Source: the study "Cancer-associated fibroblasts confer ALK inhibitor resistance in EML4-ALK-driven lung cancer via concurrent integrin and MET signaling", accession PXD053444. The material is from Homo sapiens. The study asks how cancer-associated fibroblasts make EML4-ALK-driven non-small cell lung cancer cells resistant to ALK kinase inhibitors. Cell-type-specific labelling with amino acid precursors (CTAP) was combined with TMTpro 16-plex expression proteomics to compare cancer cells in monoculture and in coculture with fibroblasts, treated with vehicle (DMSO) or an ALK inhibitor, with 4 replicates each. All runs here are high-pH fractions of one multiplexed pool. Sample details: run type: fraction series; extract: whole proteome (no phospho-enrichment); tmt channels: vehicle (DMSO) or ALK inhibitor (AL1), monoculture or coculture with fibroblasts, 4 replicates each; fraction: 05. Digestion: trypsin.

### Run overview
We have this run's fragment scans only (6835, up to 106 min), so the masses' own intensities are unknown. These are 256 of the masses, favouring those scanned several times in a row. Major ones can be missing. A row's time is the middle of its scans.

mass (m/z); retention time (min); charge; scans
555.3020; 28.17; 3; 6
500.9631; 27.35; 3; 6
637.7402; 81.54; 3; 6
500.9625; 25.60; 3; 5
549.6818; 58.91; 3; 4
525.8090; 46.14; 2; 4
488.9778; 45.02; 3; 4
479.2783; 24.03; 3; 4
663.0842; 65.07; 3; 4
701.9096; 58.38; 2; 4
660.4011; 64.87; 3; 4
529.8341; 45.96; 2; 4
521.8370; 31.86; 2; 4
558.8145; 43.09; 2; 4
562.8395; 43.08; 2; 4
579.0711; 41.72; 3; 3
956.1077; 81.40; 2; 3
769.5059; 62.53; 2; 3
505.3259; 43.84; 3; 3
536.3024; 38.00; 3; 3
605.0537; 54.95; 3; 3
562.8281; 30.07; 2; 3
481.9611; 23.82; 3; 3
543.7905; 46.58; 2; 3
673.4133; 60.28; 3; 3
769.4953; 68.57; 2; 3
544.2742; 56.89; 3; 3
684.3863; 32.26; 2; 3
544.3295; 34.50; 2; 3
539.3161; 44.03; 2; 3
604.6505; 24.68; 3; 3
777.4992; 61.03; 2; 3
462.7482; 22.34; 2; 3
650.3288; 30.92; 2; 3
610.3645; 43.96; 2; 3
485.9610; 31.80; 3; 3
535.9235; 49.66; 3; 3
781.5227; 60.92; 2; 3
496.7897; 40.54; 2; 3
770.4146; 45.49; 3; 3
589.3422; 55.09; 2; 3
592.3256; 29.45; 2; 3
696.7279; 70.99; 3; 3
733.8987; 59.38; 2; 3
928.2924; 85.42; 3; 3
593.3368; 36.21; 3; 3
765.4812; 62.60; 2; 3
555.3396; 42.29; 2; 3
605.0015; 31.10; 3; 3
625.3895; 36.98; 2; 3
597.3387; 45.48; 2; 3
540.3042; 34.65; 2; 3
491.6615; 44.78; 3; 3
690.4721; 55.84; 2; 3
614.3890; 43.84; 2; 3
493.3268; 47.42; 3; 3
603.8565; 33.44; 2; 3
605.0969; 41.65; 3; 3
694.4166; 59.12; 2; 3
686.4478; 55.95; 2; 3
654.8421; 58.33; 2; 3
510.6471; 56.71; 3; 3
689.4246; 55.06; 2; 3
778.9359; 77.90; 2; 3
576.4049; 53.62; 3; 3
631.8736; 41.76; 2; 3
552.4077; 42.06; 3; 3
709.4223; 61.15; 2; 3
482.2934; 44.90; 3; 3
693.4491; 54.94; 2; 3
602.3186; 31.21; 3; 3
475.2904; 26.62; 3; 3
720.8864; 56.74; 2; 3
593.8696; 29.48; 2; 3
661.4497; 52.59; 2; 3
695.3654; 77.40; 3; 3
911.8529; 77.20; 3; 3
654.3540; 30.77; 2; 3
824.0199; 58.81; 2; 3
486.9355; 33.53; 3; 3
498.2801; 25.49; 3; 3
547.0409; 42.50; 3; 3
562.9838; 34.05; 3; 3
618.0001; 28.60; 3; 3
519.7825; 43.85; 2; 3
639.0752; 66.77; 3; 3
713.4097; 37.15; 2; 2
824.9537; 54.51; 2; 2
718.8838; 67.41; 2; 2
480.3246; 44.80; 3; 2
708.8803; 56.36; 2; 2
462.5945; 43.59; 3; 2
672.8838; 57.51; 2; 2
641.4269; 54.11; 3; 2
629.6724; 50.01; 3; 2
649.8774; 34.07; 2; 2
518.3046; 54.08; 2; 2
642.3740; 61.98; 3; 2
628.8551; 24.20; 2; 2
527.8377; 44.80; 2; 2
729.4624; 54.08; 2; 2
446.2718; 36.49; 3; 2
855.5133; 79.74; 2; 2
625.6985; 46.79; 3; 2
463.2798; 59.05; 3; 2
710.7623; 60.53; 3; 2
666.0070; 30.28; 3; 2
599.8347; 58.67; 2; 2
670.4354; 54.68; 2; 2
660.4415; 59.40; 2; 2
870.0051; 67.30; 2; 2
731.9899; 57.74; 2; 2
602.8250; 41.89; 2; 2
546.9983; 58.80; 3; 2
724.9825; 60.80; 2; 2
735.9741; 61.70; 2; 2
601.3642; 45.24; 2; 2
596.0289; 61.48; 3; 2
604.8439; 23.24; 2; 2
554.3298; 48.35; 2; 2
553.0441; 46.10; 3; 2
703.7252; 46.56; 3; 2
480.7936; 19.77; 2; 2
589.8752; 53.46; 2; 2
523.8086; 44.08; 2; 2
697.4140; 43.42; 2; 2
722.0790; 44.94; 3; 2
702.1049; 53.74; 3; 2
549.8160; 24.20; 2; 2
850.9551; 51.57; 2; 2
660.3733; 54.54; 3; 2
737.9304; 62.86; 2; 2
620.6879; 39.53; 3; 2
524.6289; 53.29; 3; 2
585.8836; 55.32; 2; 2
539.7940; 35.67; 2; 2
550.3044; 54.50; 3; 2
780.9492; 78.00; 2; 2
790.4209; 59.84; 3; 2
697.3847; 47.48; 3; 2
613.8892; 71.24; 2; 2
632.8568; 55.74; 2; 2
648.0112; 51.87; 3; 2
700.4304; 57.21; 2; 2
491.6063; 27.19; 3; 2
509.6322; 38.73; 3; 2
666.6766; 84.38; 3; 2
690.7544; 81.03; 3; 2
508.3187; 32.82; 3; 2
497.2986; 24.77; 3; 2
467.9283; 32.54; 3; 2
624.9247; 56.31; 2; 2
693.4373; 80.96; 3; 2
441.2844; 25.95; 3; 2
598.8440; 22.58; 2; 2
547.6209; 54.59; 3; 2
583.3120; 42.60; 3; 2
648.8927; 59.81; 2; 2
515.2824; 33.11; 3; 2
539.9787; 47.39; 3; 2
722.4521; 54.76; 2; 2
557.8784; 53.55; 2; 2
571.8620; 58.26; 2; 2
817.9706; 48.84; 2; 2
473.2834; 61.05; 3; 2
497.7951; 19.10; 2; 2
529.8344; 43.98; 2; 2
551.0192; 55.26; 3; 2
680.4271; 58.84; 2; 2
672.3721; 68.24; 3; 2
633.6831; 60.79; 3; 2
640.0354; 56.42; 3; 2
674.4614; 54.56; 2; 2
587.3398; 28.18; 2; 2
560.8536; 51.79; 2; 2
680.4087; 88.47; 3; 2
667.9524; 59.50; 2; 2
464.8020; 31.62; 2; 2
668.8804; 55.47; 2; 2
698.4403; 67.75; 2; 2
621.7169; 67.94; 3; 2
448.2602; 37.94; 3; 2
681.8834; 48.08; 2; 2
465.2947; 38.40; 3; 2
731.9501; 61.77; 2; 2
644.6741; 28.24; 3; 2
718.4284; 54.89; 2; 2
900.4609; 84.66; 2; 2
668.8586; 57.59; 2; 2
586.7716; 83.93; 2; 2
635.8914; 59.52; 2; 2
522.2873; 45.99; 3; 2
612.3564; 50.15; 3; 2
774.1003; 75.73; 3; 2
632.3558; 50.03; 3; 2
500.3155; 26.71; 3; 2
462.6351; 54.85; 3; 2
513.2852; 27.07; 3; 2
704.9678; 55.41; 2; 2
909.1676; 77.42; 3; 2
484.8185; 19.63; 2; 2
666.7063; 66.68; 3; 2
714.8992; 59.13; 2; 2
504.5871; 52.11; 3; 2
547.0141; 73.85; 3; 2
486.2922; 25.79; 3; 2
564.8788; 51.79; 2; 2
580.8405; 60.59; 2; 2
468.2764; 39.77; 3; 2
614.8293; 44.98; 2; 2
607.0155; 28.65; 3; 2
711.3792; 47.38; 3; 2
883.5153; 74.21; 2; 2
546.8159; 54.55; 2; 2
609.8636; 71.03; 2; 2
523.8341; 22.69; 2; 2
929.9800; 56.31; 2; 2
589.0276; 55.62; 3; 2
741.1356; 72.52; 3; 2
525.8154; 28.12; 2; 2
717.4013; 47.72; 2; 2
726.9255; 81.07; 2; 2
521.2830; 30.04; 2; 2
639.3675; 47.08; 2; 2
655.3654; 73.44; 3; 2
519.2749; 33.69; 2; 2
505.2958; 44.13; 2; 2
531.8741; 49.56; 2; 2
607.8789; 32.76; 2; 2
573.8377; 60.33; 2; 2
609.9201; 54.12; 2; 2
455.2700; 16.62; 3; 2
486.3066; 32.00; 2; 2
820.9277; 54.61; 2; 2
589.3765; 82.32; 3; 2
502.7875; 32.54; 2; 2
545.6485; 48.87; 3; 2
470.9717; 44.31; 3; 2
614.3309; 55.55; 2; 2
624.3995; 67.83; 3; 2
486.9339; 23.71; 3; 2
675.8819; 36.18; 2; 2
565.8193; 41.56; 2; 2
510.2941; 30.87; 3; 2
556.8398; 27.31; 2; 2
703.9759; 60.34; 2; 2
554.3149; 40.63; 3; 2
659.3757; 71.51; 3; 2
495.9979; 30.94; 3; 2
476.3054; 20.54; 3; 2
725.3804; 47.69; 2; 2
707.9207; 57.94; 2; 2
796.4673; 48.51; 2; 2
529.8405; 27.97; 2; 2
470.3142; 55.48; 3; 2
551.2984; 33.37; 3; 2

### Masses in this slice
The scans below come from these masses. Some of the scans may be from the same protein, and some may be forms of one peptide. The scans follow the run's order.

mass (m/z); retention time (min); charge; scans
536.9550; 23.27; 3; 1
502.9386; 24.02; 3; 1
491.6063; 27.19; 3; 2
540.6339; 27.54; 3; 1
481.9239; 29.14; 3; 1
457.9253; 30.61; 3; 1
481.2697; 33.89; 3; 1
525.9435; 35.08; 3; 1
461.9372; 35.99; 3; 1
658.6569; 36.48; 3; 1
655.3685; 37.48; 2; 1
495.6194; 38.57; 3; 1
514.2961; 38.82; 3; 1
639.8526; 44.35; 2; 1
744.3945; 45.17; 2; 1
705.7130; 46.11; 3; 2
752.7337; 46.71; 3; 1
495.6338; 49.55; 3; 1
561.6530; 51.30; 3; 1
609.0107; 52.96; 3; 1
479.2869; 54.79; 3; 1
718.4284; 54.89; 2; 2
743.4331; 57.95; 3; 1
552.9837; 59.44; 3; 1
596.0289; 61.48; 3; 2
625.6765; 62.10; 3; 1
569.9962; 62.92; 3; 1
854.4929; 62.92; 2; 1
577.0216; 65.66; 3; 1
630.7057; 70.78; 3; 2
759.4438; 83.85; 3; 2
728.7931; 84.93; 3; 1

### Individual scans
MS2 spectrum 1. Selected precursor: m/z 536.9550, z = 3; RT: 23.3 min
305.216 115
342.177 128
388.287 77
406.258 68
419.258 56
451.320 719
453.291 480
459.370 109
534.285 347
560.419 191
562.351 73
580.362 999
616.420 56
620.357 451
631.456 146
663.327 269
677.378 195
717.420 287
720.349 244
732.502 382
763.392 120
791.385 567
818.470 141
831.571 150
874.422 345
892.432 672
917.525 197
Top candidate: [+304.2071]-NDEGATHEK[+304.2071]
Probability correct: 0.99
Fragment annotation: {"580.362": "y2", "451.320": "y1", "892.432": "b6", "791.385": "b5", "534.285": "b2", "874.422": "b6-H2O", "717.420": "y3", "663.327": "b3", "720.349": "b4", "818.470": "y4", "763.392": "a5", "305.216": "cleaved tag", "562.351": "y2-H2O", "419.258": "b1"}

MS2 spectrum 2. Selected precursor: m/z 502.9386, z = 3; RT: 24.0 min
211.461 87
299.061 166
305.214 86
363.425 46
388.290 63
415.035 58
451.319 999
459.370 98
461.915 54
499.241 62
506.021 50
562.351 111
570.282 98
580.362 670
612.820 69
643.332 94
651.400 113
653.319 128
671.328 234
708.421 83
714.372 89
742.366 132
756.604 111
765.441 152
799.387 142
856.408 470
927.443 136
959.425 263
Top candidate: RMGPGATAGGAEK[+304.2071]
Probability correct: 0.99
Fragment annotation: {"451.319": "y1", "580.362": "y2", "856.408": "b10", "671.328": "b7", "765.441": "y5", "799.387": "b9", "927.443": "b11", "742.366": "b8", "653.319": "b7-H2O", "651.400": "y3", "562.351": "y2-H2O", "570.282": "b6", "643.332": "a7", "714.372": "a8", "305.214": "cleaved tag", "708.421": "y4", "499.241": "b5"}

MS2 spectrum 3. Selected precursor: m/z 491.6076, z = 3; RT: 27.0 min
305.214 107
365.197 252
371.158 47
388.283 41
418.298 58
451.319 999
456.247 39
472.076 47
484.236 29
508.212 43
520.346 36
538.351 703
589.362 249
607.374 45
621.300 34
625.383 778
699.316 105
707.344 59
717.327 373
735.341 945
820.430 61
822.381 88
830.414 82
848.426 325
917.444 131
Top candidate: [+304.2071]-DEADLSSK[+304.2071]
Probability correct: 0.98
Fragment annotation: {"451.319": "y1", "735.341": "b4", "625.383": "y3", "538.351": "y2", "848.426": "b5", "917.444": "b6-H2O", "305.214": "cleaved tag", "830.414": "b5-H2O", "820.430": "a5", "607.374": "y3-H2O", "520.346": "y2-H2O"}

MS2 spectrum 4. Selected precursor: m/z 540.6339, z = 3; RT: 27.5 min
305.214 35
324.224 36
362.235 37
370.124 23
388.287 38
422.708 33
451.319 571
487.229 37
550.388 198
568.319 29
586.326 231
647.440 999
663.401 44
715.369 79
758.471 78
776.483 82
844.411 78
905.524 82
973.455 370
Top candidate: [+304.2071]-GSHEEEPVK[+304.2071]
Probability correct: 0.99
Fragment annotation: {"647.440": "y3", "451.319": "y1", "973.455": "b6", "586.326": "b3", "550.388": "y2", "905.524": "y5", "776.483": "y4", "715.369": "b4", "758.471": "y4-H2O", "844.411": "b5", "362.235": "b1", "487.229": "b6^2", "324.224": "y3^2", "305.214": "cleaved tag", "422.708": "b5^2", "568.319": "b3-H2O"}

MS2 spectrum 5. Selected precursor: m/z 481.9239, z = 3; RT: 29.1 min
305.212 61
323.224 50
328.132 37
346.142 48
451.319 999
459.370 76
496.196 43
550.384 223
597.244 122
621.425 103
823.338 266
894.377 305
Top candidate: NHPM[+15.9949]TPEAVK[+304.2071]
Probability correct: 0.90
Next best: NH[+15.9949]PMTPEAVK[+304.2071] (confidence 0.05)
The fragments leave the site open.
Fragment annotation (top candidate): {"451.319": "y1", "894.377": "b8", "823.338": "b7", "550.384": "y2", "597.244": "b5", "621.425": "y3", "305.212": "cleaved tag", "346.142": "PM[+15.9949]T internal", "496.196": "b4", "328.132": "PM[+15.9949]T-H2O internal"}

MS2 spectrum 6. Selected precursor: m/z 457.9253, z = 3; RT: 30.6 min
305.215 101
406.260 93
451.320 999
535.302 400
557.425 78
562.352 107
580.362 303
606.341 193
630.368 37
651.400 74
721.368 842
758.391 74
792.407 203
Top candidate: [+304.2071]-TEADAEK[+304.2071]
Probability correct: 0.99
Fragment annotation: {"451.320": "y1", "721.368": "b4", "535.302": "b2", "580.362": "y2", "792.407": "b5", "606.341": "b3", "562.352": "y2-H2O", "305.215": "cleaved tag", "406.260": "b1", "651.400": "y3"}

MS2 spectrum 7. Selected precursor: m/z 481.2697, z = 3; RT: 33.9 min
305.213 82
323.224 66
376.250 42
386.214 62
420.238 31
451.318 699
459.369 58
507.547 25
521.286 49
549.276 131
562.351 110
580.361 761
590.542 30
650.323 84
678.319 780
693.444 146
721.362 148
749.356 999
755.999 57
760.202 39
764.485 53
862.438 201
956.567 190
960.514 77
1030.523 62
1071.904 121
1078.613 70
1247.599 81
Top candidate: RASAYEALEK[+304.2071]
Probability correct: 0.99
Fragment annotation: {"749.356": "b7", "678.319": "b6", "580.361": "y2", "451.318": "y1", "862.438": "b8", "721.362": "a7", "693.444": "y3", "549.276": "b5", "562.351": "y2-H2O", "650.323": "a6", "305.213": "cleaved tag", "386.214": "b4", "764.485": "y4"}

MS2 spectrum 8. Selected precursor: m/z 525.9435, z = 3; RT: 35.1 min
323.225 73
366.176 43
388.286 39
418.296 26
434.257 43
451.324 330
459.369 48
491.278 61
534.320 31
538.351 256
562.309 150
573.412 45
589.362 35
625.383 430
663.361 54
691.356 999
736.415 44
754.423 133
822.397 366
Top candidate: [+304.2071]-EGAEMESSK[+304.2071]
Probability correct: 0.99
Fragment annotation: {"691.356": "b4", "625.383": "y3", "822.397": "b5", "451.324": "y1", "538.351": "y2", "562.309": "b3", "754.423": "y4", "491.278": "b2", "663.361": "a4", "736.415": "y4-H2O", "434.257": "b1", "534.320": "a3"}

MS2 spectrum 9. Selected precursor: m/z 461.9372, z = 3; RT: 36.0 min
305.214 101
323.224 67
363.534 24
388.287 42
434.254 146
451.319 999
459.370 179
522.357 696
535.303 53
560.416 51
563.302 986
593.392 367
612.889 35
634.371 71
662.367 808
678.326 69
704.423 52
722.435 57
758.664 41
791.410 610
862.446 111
Top candidate: [+304.2071]-EEVEAAK[+304.2071]
Probability correct: 0.99
Fragment annotation: {"451.319": "y1", "563.302": "b2", "662.367": "b3", "522.357": "y2", "791.410": "b4", "593.392": "y3", "434.254": "b1", "862.446": "b5", "305.214": "cleaved tag", "634.371": "a3", "722.435": "y4", "535.303": "a2", "704.423": "y4-H2O"}

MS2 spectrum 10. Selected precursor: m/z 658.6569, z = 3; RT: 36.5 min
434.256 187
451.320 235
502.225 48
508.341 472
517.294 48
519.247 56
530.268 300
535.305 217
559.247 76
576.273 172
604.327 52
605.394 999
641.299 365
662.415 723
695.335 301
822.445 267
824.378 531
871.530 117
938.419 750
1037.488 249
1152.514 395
Top candidate: [+304.2071]-ETC[+57.0215]ENVDC[+57.0215]GPGK[+304.2071]
Probability correct: 0.99
Fragment annotation: {"605.394": "y3", "938.419": "b5", "662.415": "y4", "824.378": "b4", "508.341": "y2", "1152.514": "b7", "695.335": "b3", "822.445": "y5", "1037.488": "b6", "451.320": "y1", "535.305": "b2", "434.256": "b1", "517.294": "b2-H2O"}

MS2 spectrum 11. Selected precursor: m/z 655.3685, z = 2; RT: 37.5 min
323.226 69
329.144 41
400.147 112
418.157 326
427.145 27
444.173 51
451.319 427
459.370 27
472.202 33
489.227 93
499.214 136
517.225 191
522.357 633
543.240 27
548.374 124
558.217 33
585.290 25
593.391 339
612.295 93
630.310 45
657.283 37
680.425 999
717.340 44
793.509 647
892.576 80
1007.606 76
Top candidate: NTSDVISAAK[+304.2071]
Probability correct: 0.99
Fragment annotation: {"680.425": "y4", "793.509": "y5", "522.357": "y2", "451.319": "y1", "593.391": "y3", "418.157": "b4", "517.225": "b5", "499.214": "b5-H2O", "400.147": "b4-H2O", "612.295": "b6-H2O", "489.227": "a5", "892.576": "y6", "1007.606": "y7", "630.310": "b6", "717.340": "b7"}

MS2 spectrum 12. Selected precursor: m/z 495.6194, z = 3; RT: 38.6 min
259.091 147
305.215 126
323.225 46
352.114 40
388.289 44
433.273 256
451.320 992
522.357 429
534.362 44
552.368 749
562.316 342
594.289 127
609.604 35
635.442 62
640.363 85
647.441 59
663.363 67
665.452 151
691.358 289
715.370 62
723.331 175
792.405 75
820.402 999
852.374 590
Top candidate: [+304.2071]-QEEELTK[+304.2071]
Probability correct: 0.99
Fragment annotation: {"820.402": "b4", "451.320": "y1", "552.368": "y2", "562.316": "b2", "691.358": "b3", "433.273": "b1", "665.452": "y3", "259.091": "EE internal", "305.215": "cleaved tag", "792.405": "a4", "663.363": "a3", "647.441": "y3-H2O", "534.362": "y2-H2O"}

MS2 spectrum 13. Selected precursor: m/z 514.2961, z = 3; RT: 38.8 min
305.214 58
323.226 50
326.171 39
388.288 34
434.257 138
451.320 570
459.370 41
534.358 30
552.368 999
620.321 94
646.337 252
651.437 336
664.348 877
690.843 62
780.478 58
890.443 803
Top candidate: [+304.2071]-EETPEVTK[+304.2071]
Probability correct: 0.99
Fragment annotation: {"552.368": "y2", "664.348": "b3", "890.443": "b5", "451.320": "y1", "651.437": "y3", "646.337": "b3-H2O", "434.257": "b1", "780.478": "y4", "305.214": "cleaved tag", "326.171": "PEV internal", "534.358": "y2-H2O"}

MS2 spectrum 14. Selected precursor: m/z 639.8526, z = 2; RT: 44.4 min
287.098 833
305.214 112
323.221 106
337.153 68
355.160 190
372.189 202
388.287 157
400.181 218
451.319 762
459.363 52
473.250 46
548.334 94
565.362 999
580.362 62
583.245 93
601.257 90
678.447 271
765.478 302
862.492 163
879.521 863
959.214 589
Top candidate: no reliable match

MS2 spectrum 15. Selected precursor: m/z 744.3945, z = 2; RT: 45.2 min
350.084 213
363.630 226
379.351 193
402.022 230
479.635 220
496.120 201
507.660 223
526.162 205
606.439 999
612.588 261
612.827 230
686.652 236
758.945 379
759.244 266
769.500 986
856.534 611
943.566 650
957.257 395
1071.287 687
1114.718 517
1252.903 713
Top candidate: no peptide assigned

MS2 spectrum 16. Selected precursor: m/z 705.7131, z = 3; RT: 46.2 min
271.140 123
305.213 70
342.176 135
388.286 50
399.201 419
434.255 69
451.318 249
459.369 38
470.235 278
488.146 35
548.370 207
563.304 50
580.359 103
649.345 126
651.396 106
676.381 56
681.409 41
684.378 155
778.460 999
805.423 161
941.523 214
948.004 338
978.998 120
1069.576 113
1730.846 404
Top candidate: [+304.2071]-EEIERM[+15.9949]VQEAEK[+304.2071]
Probability correct: 0.99
Fragment annotation: {"451.318": "y1", "805.423": "b4", "684.378": "precursor-CH4SO^3", "651.396": "y3", "580.359": "y2", "305.213": "cleaved tag", "434.255": "b1", "676.381": "b3"}

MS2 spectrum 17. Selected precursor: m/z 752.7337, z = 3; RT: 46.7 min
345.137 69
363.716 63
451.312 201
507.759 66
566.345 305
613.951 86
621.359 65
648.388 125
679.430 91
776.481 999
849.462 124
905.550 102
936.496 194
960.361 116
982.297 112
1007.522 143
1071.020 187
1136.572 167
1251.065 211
Top candidate: [+304.2071]-TELNSSAESEQPLDK[+304.2071]
Probability correct: 0.99
Fragment annotation: {"776.481": "y4", "566.345": "y2", "936.496": "b6", "1136.572": "b8", "1007.522": "b7", "648.388": "b3", "849.462": "b5", "679.430": "y3", "345.137": "SEQ internal"}

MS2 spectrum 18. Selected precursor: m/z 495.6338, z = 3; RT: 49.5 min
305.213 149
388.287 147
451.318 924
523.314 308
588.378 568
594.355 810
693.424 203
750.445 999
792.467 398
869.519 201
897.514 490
Top candidate: [+304.2071]-FAAVGFHK[+304.2071]
Probability correct: 0.99
Fragment annotation: {"750.445": "b5", "451.318": "y1", "594.355": "b3", "588.378": "y2", "897.514": "b6", "792.467": "y4", "523.314": "b2", "693.424": "b4", "869.519": "a6", "305.213": "cleaved tag"}

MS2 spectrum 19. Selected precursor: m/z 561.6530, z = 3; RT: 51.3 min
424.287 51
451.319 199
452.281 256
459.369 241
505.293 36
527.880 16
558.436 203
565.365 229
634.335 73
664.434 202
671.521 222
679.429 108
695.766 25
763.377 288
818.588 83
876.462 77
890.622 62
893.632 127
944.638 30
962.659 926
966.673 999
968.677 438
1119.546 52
Top candidate: [+304.2071]-AEEELQDIK[+304.2071]
Probability correct: 0.99
Fragment annotation: {"763.377": "b4", "451.319": "y1", "679.429": "y3", "876.462": "b5", "634.335": "b3", "1119.546": "b7", "505.293": "b2"}

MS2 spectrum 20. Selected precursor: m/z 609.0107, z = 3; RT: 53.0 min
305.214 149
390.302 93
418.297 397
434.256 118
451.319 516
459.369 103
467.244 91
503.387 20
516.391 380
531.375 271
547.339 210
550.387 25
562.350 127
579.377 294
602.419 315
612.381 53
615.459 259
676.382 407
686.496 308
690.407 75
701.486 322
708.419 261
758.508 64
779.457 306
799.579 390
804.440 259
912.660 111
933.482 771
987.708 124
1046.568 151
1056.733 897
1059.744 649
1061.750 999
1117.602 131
Top candidate: [+304.2071]-ELEQELAEQK[+304.2071]
Probability correct: 0.99
Fragment annotation: {"933.482": "b5", "451.319": "y1", "676.382": "b3", "779.457": "y4", "579.377": "y2", "708.419": "y3", "804.440": "b4", "547.339": "b2", "1046.568": "b6", "305.214": "cleaved tag", "1117.602": "b7", "562.350": "y2-NH3", "434.256": "b1", "690.407": "y3-H2O"}

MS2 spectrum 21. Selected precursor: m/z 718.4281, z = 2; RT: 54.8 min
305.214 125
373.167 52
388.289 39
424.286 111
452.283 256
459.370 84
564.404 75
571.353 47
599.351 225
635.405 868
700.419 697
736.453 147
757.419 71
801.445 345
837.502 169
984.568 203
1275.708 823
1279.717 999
Top candidate: [+304.2071]-FFTTPSK[+304.2071]
Probability correct: 0.99
Fragment annotation: {"635.405": "y3", "801.445": "b4", "452.283": "b1", "599.351": "b2", "984.568": "y6", "837.502": "y5", "736.453": "y4", "305.214": "cleaved tag", "424.286": "a1", "571.353": "a2"}

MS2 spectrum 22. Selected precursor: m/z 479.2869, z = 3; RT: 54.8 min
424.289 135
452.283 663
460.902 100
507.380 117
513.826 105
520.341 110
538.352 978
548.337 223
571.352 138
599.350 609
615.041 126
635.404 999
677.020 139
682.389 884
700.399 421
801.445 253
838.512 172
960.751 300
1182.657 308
The same neutral mass as scan 21, in a different charge state and at about the same time. The peaks in common include scan 21's b1, b2, b4 and y3.
Top candidate: [+304.2071]-FFTTPSK[+304.2071]
Probability correct: 0.99
Fragment annotation: {"635.404": "y3", "538.352": "y2", "682.389": "b3-H2O", "452.283": "b1", "599.350": "b2", "700.399": "b3", "801.445": "b4", "571.352": "a2", "424.289": "a1", "520.341": "y2-H2O"}

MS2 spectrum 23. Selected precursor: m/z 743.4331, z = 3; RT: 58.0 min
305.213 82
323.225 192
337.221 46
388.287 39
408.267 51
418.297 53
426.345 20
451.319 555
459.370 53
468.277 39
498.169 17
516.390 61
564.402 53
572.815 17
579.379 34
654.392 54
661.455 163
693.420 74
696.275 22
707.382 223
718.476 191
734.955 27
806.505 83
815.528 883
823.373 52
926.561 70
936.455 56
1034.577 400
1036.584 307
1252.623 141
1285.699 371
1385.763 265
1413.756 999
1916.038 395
Top candidate: [+304.2071]-YGMRFNVIQPGPIK[+304.2071]
Probability correct: 0.99
Fragment annotation: {"1413.756": "b9", "815.528": "y5", "451.319": "y1", "1285.699": "b8", "1385.763": "a9", "707.382": "b9^2", "718.476": "y4", "661.455": "y3", "305.213": "cleaved tag", "926.561": "y6-NH3", "564.402": "y2", "408.267": "y5^2", "468.277": "b1"}

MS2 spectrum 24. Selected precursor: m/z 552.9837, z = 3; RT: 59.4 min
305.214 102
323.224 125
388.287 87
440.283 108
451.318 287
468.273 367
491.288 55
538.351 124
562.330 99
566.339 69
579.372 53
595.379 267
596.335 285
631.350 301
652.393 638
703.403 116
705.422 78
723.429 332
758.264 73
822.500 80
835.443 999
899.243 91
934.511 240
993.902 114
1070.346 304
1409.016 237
Top candidate: [+304.2071]-WAC[+57.0215]LVAGGSK[+304.2071]
Probability correct: 0.99
Fragment annotation: {"835.443": "b4", "652.393": "y4", "723.429": "y5", "451.318": "y1", "934.511": "b5", "538.351": "y2", "305.214": "cleaved tag", "562.330": "b2", "822.500": "y6", "705.422": "y5-H2O", "491.288": "b1"}

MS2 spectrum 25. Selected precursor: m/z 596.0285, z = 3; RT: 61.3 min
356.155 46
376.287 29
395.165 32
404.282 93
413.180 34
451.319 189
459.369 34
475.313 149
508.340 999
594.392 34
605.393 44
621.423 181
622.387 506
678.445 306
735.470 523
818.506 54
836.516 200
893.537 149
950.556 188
Top candidate: [+304.2071]-VAFITGGGTGLGK[+304.2071]
Probability correct: 0.99
Fragment annotation: {"508.340": "y2", "735.470": "b4", "622.387": "b3", "678.445": "y4", "836.516": "b5", "451.319": "y1", "950.556": "b7", "621.423": "y3", "893.537": "b6", "475.313": "b2", "404.282": "b1", "818.506": "b5-H2O", "594.392": "a3", "376.287": "a1"}

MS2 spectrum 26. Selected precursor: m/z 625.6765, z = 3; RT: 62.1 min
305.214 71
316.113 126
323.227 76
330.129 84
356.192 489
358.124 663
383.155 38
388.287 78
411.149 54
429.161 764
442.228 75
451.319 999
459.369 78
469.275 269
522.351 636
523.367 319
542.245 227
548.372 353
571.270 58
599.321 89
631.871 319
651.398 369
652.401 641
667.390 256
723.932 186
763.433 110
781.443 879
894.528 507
Top candidate: [+42.0106]-ADEALAGLDEGALRK[+304.2071]
Probability correct: 0.90
Fragment annotation: {"451.319": "y1", "429.161": "b4", "358.124": "b3", "631.871": "y9^2", "667.390": "y10^2", "542.245": "b5", "723.932": "y11^2", "316.113": "DEA internal", "330.129": "a3", "305.214": "cleaved tag", "411.149": "b4-H2O"}

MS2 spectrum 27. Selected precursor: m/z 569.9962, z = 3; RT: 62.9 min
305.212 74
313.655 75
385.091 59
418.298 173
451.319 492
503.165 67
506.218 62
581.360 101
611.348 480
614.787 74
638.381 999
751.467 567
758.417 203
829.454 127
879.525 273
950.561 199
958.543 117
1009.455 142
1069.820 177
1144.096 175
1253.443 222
Top candidate: [+304.2071]-LYGIQAFC[+57.0215]K[+304.2071]
Probability correct: 0.99
Fragment annotation: {"638.381": "b3", "751.467": "b4", "451.319": "y1", "611.348": "y2", "879.525": "b5", "758.417": "y3", "950.561": "b6", "418.298": "b1", "829.454": "y4", "581.360": "b2", "305.212": "cleaved tag"}

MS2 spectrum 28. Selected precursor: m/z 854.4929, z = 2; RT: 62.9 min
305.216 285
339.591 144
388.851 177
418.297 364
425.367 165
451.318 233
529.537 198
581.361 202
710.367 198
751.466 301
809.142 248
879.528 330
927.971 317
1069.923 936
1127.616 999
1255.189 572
The same neutral mass as scan 27, at another charge and at about the same time. Recurring here: that scan's b1, b2, b4, b5 and y1.
Top candidate: [+304.2071]-LYGIQAFC[+57.0215]K[+304.2071]
Probability correct: 0.99
Fragment annotation: {"1127.616": "y7", "418.297": "b1", "879.528": "b5", "751.466": "b4", "305.216": "cleaved tag", "451.318": "y1", "581.361": "b2"}

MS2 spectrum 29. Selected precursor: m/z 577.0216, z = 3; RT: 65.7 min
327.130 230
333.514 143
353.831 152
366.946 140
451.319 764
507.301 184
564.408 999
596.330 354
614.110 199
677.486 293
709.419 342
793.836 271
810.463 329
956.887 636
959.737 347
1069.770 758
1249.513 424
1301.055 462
Top candidate: [+304.2071]-FGSITNQLLK[+304.2071]
Probability correct: 0.99
Fragment annotation: {"564.408": "y2", "451.319": "y1", "596.330": "b3", "709.419": "b4", "810.463": "b5", "677.486": "y3"}

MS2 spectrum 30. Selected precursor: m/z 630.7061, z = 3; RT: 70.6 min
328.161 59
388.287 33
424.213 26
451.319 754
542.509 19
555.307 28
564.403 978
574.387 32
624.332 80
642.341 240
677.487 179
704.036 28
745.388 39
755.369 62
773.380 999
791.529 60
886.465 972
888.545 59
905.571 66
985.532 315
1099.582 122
Top candidate: [+304.2071]-SYSMIVNNLLK[+304.2071]
Probability correct: 0.99
Fragment annotation: {"773.380": "b4", "564.403": "y2", "886.465": "b5", "451.319": "y1", "985.532": "b6", "642.341": "b3", "677.487": "y3", "1099.582": "b7", "624.332": "b3-H2O", "905.571": "y5", "755.369": "b4-H2O", "791.529": "y4", "328.161": "VNN internal", "888.545": "y5-NH3", "745.388": "a4", "555.307": "b2"}

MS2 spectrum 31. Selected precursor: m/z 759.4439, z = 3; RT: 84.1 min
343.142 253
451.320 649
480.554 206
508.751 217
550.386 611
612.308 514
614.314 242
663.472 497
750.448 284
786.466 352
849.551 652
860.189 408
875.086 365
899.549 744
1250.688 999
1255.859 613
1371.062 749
Top candidate: [+304.2071]-VVGPELPMNWWIVK[+304.2071]
Probability correct: 0.90
Fragment annotation: {"899.549": "b6", "849.551": "y4", "451.320": "y1", "550.386": "y2", "663.472": "y3", "786.466": "b5", "343.142": "PMN internal"}

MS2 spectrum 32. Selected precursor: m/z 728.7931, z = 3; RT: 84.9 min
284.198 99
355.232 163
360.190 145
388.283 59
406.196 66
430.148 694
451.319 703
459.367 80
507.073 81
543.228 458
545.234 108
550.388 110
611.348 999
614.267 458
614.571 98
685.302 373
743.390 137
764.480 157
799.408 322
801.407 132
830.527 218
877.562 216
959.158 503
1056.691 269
Top candidate: [+304.2071]-ALILDIIHNIDVVK[+304.2071]
Probability correct: 0.90
Fragment annotation: {"451.319": "y1", "1056.691": "b7", "830.527": "b5", "877.562": "y5", "764.480": "y4", "550.388": "y2"}

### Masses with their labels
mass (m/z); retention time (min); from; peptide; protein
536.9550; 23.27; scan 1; [+304.2071]-NDEGATHEK[+304.2071]; AP3D1
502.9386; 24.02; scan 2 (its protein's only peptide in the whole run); RMGPGATAGGAEK[+304.2071]; RAB1A (rests on one peptide)
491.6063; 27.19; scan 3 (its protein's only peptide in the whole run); [+304.2071]-DEADLSSK[+304.2071]; TMEM209 (rests on one peptide)
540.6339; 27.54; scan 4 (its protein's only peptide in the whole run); [+304.2071]-GSHEEEPVK[+304.2071]; HMG20B (rests on one peptide)
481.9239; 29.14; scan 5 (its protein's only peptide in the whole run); NHPM[+15.9949]TPEAVK[+304.2071] (site uncertain); HSD17B4 (rests on one peptide)
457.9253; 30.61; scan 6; [+304.2071]-TEADAEK[+304.2071]; NCL
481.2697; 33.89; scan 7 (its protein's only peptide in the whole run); RASAYEALEK[+304.2071]; TOMM34 (rests on one peptide)
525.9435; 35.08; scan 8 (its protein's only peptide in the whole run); [+304.2071]-EGAEMESSK[+304.2071]; SIL1 (rests on one peptide)
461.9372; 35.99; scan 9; [+304.2071]-EEVEAAK[+304.2071]; UBXN4
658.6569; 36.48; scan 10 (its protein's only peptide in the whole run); [+304.2071]-ETC[+57.0215]ENVDC[+57.0215]GPGK[+304.2071]; FST (rests on one peptide)
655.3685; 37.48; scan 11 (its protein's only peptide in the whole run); NTSDVISAAK[+304.2071]; CTNNA1 (rests on one peptide)
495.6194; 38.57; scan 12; [+304.2071]-QEEELTK[+304.2071]; UBXN4
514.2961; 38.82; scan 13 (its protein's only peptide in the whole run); [+304.2071]-EETPEVTK[+304.2071]; MAP1B (rests on one peptide)
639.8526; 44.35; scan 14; not assigned; -
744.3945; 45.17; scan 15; not assigned; -
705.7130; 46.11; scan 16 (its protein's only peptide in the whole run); [+304.2071]-EEIERM[+15.9949]VQEAEK[+304.2071]; HSPA1A (rests on one peptide)
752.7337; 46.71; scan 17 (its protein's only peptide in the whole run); [+304.2071]-TELNSSAESEQPLDK[+304.2071]; PAXBP1 (rests on one peptide)
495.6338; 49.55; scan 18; [+304.2071]-FAAVGFHK[+304.2071]; HSD17B11
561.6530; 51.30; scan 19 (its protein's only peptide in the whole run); [+304.2071]-AEEELQDIK[+304.2071]; FILIP1L (rests on one peptide)
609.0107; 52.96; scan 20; [+304.2071]-ELEQELAEQK[+304.2071]; SYNE1
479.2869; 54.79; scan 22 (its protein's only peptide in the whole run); [+304.2071]-FFTTPSK[+304.2071]; RSL1D1 (rests on one peptide)
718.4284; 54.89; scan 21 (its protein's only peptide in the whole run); [+304.2071]-FFTTPSK[+304.2071]; RSL1D1 (rests on one peptide)
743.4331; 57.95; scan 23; [+304.2071]-YGMRFNVIQPGPIK[+304.2071]; DECR1
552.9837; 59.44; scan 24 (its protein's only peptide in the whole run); [+304.2071]-WAC[+57.0215]LVAGGSK[+304.2071]; ADGRE5 (rests on one peptide)
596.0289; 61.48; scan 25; [+304.2071]-VAFITGGGTGLGK[+304.2071]; DECR1
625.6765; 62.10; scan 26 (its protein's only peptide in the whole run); [+42.0106]-ADEALAGLDEGALRK[+304.2071]; SMTN (rests on one peptide)
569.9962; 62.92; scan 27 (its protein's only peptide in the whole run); [+304.2071]-LYGIQAFC[+57.0215]K[+304.2071]; GRPEL1 (rests on one peptide)
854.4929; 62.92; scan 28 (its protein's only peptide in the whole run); [+304.2071]-LYGIQAFC[+57.0215]K[+304.2071]; GRPEL1 (rests on one peptide)
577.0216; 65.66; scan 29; [+304.2071]-FGSITNQLLK[+304.2071]; SYNE1
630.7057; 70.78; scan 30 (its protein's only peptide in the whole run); [+304.2071]-SYSMIVNNLLK[+304.2071]; CACYBP (rests on one peptide)
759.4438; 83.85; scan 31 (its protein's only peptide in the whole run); [+304.2071]-VVGPELPMNWWIVK[+304.2071]; KANK1 (rests on one peptide)
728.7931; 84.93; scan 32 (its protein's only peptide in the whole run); [+304.2071]-ALILDIIHNIDVVK[+304.2071]; DYNC2H1 (rests on one peptide)

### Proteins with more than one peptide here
- Scans 9 and 12: 2 peptides of UBX domain-containing protein 4 (UBXN4, Q92575). These scans cover residues 242-248 and 288-294 of its 508 residues.
- Scans 20 and 29: 2 peptides of Nesprin-1 (SYNE1, Q8NF91). These scans cover residues 6236-6245 and 7190-7199 of its 8797 residues.
- Scans 23 and 25: 2 peptides of 2,4-dienoyl-CoA reductase [(3E)-enoyl-CoA-producing], mitochondrial (DECR1, Q16698). These scans cover residues 61-73 and 231-244 of its 335 residues.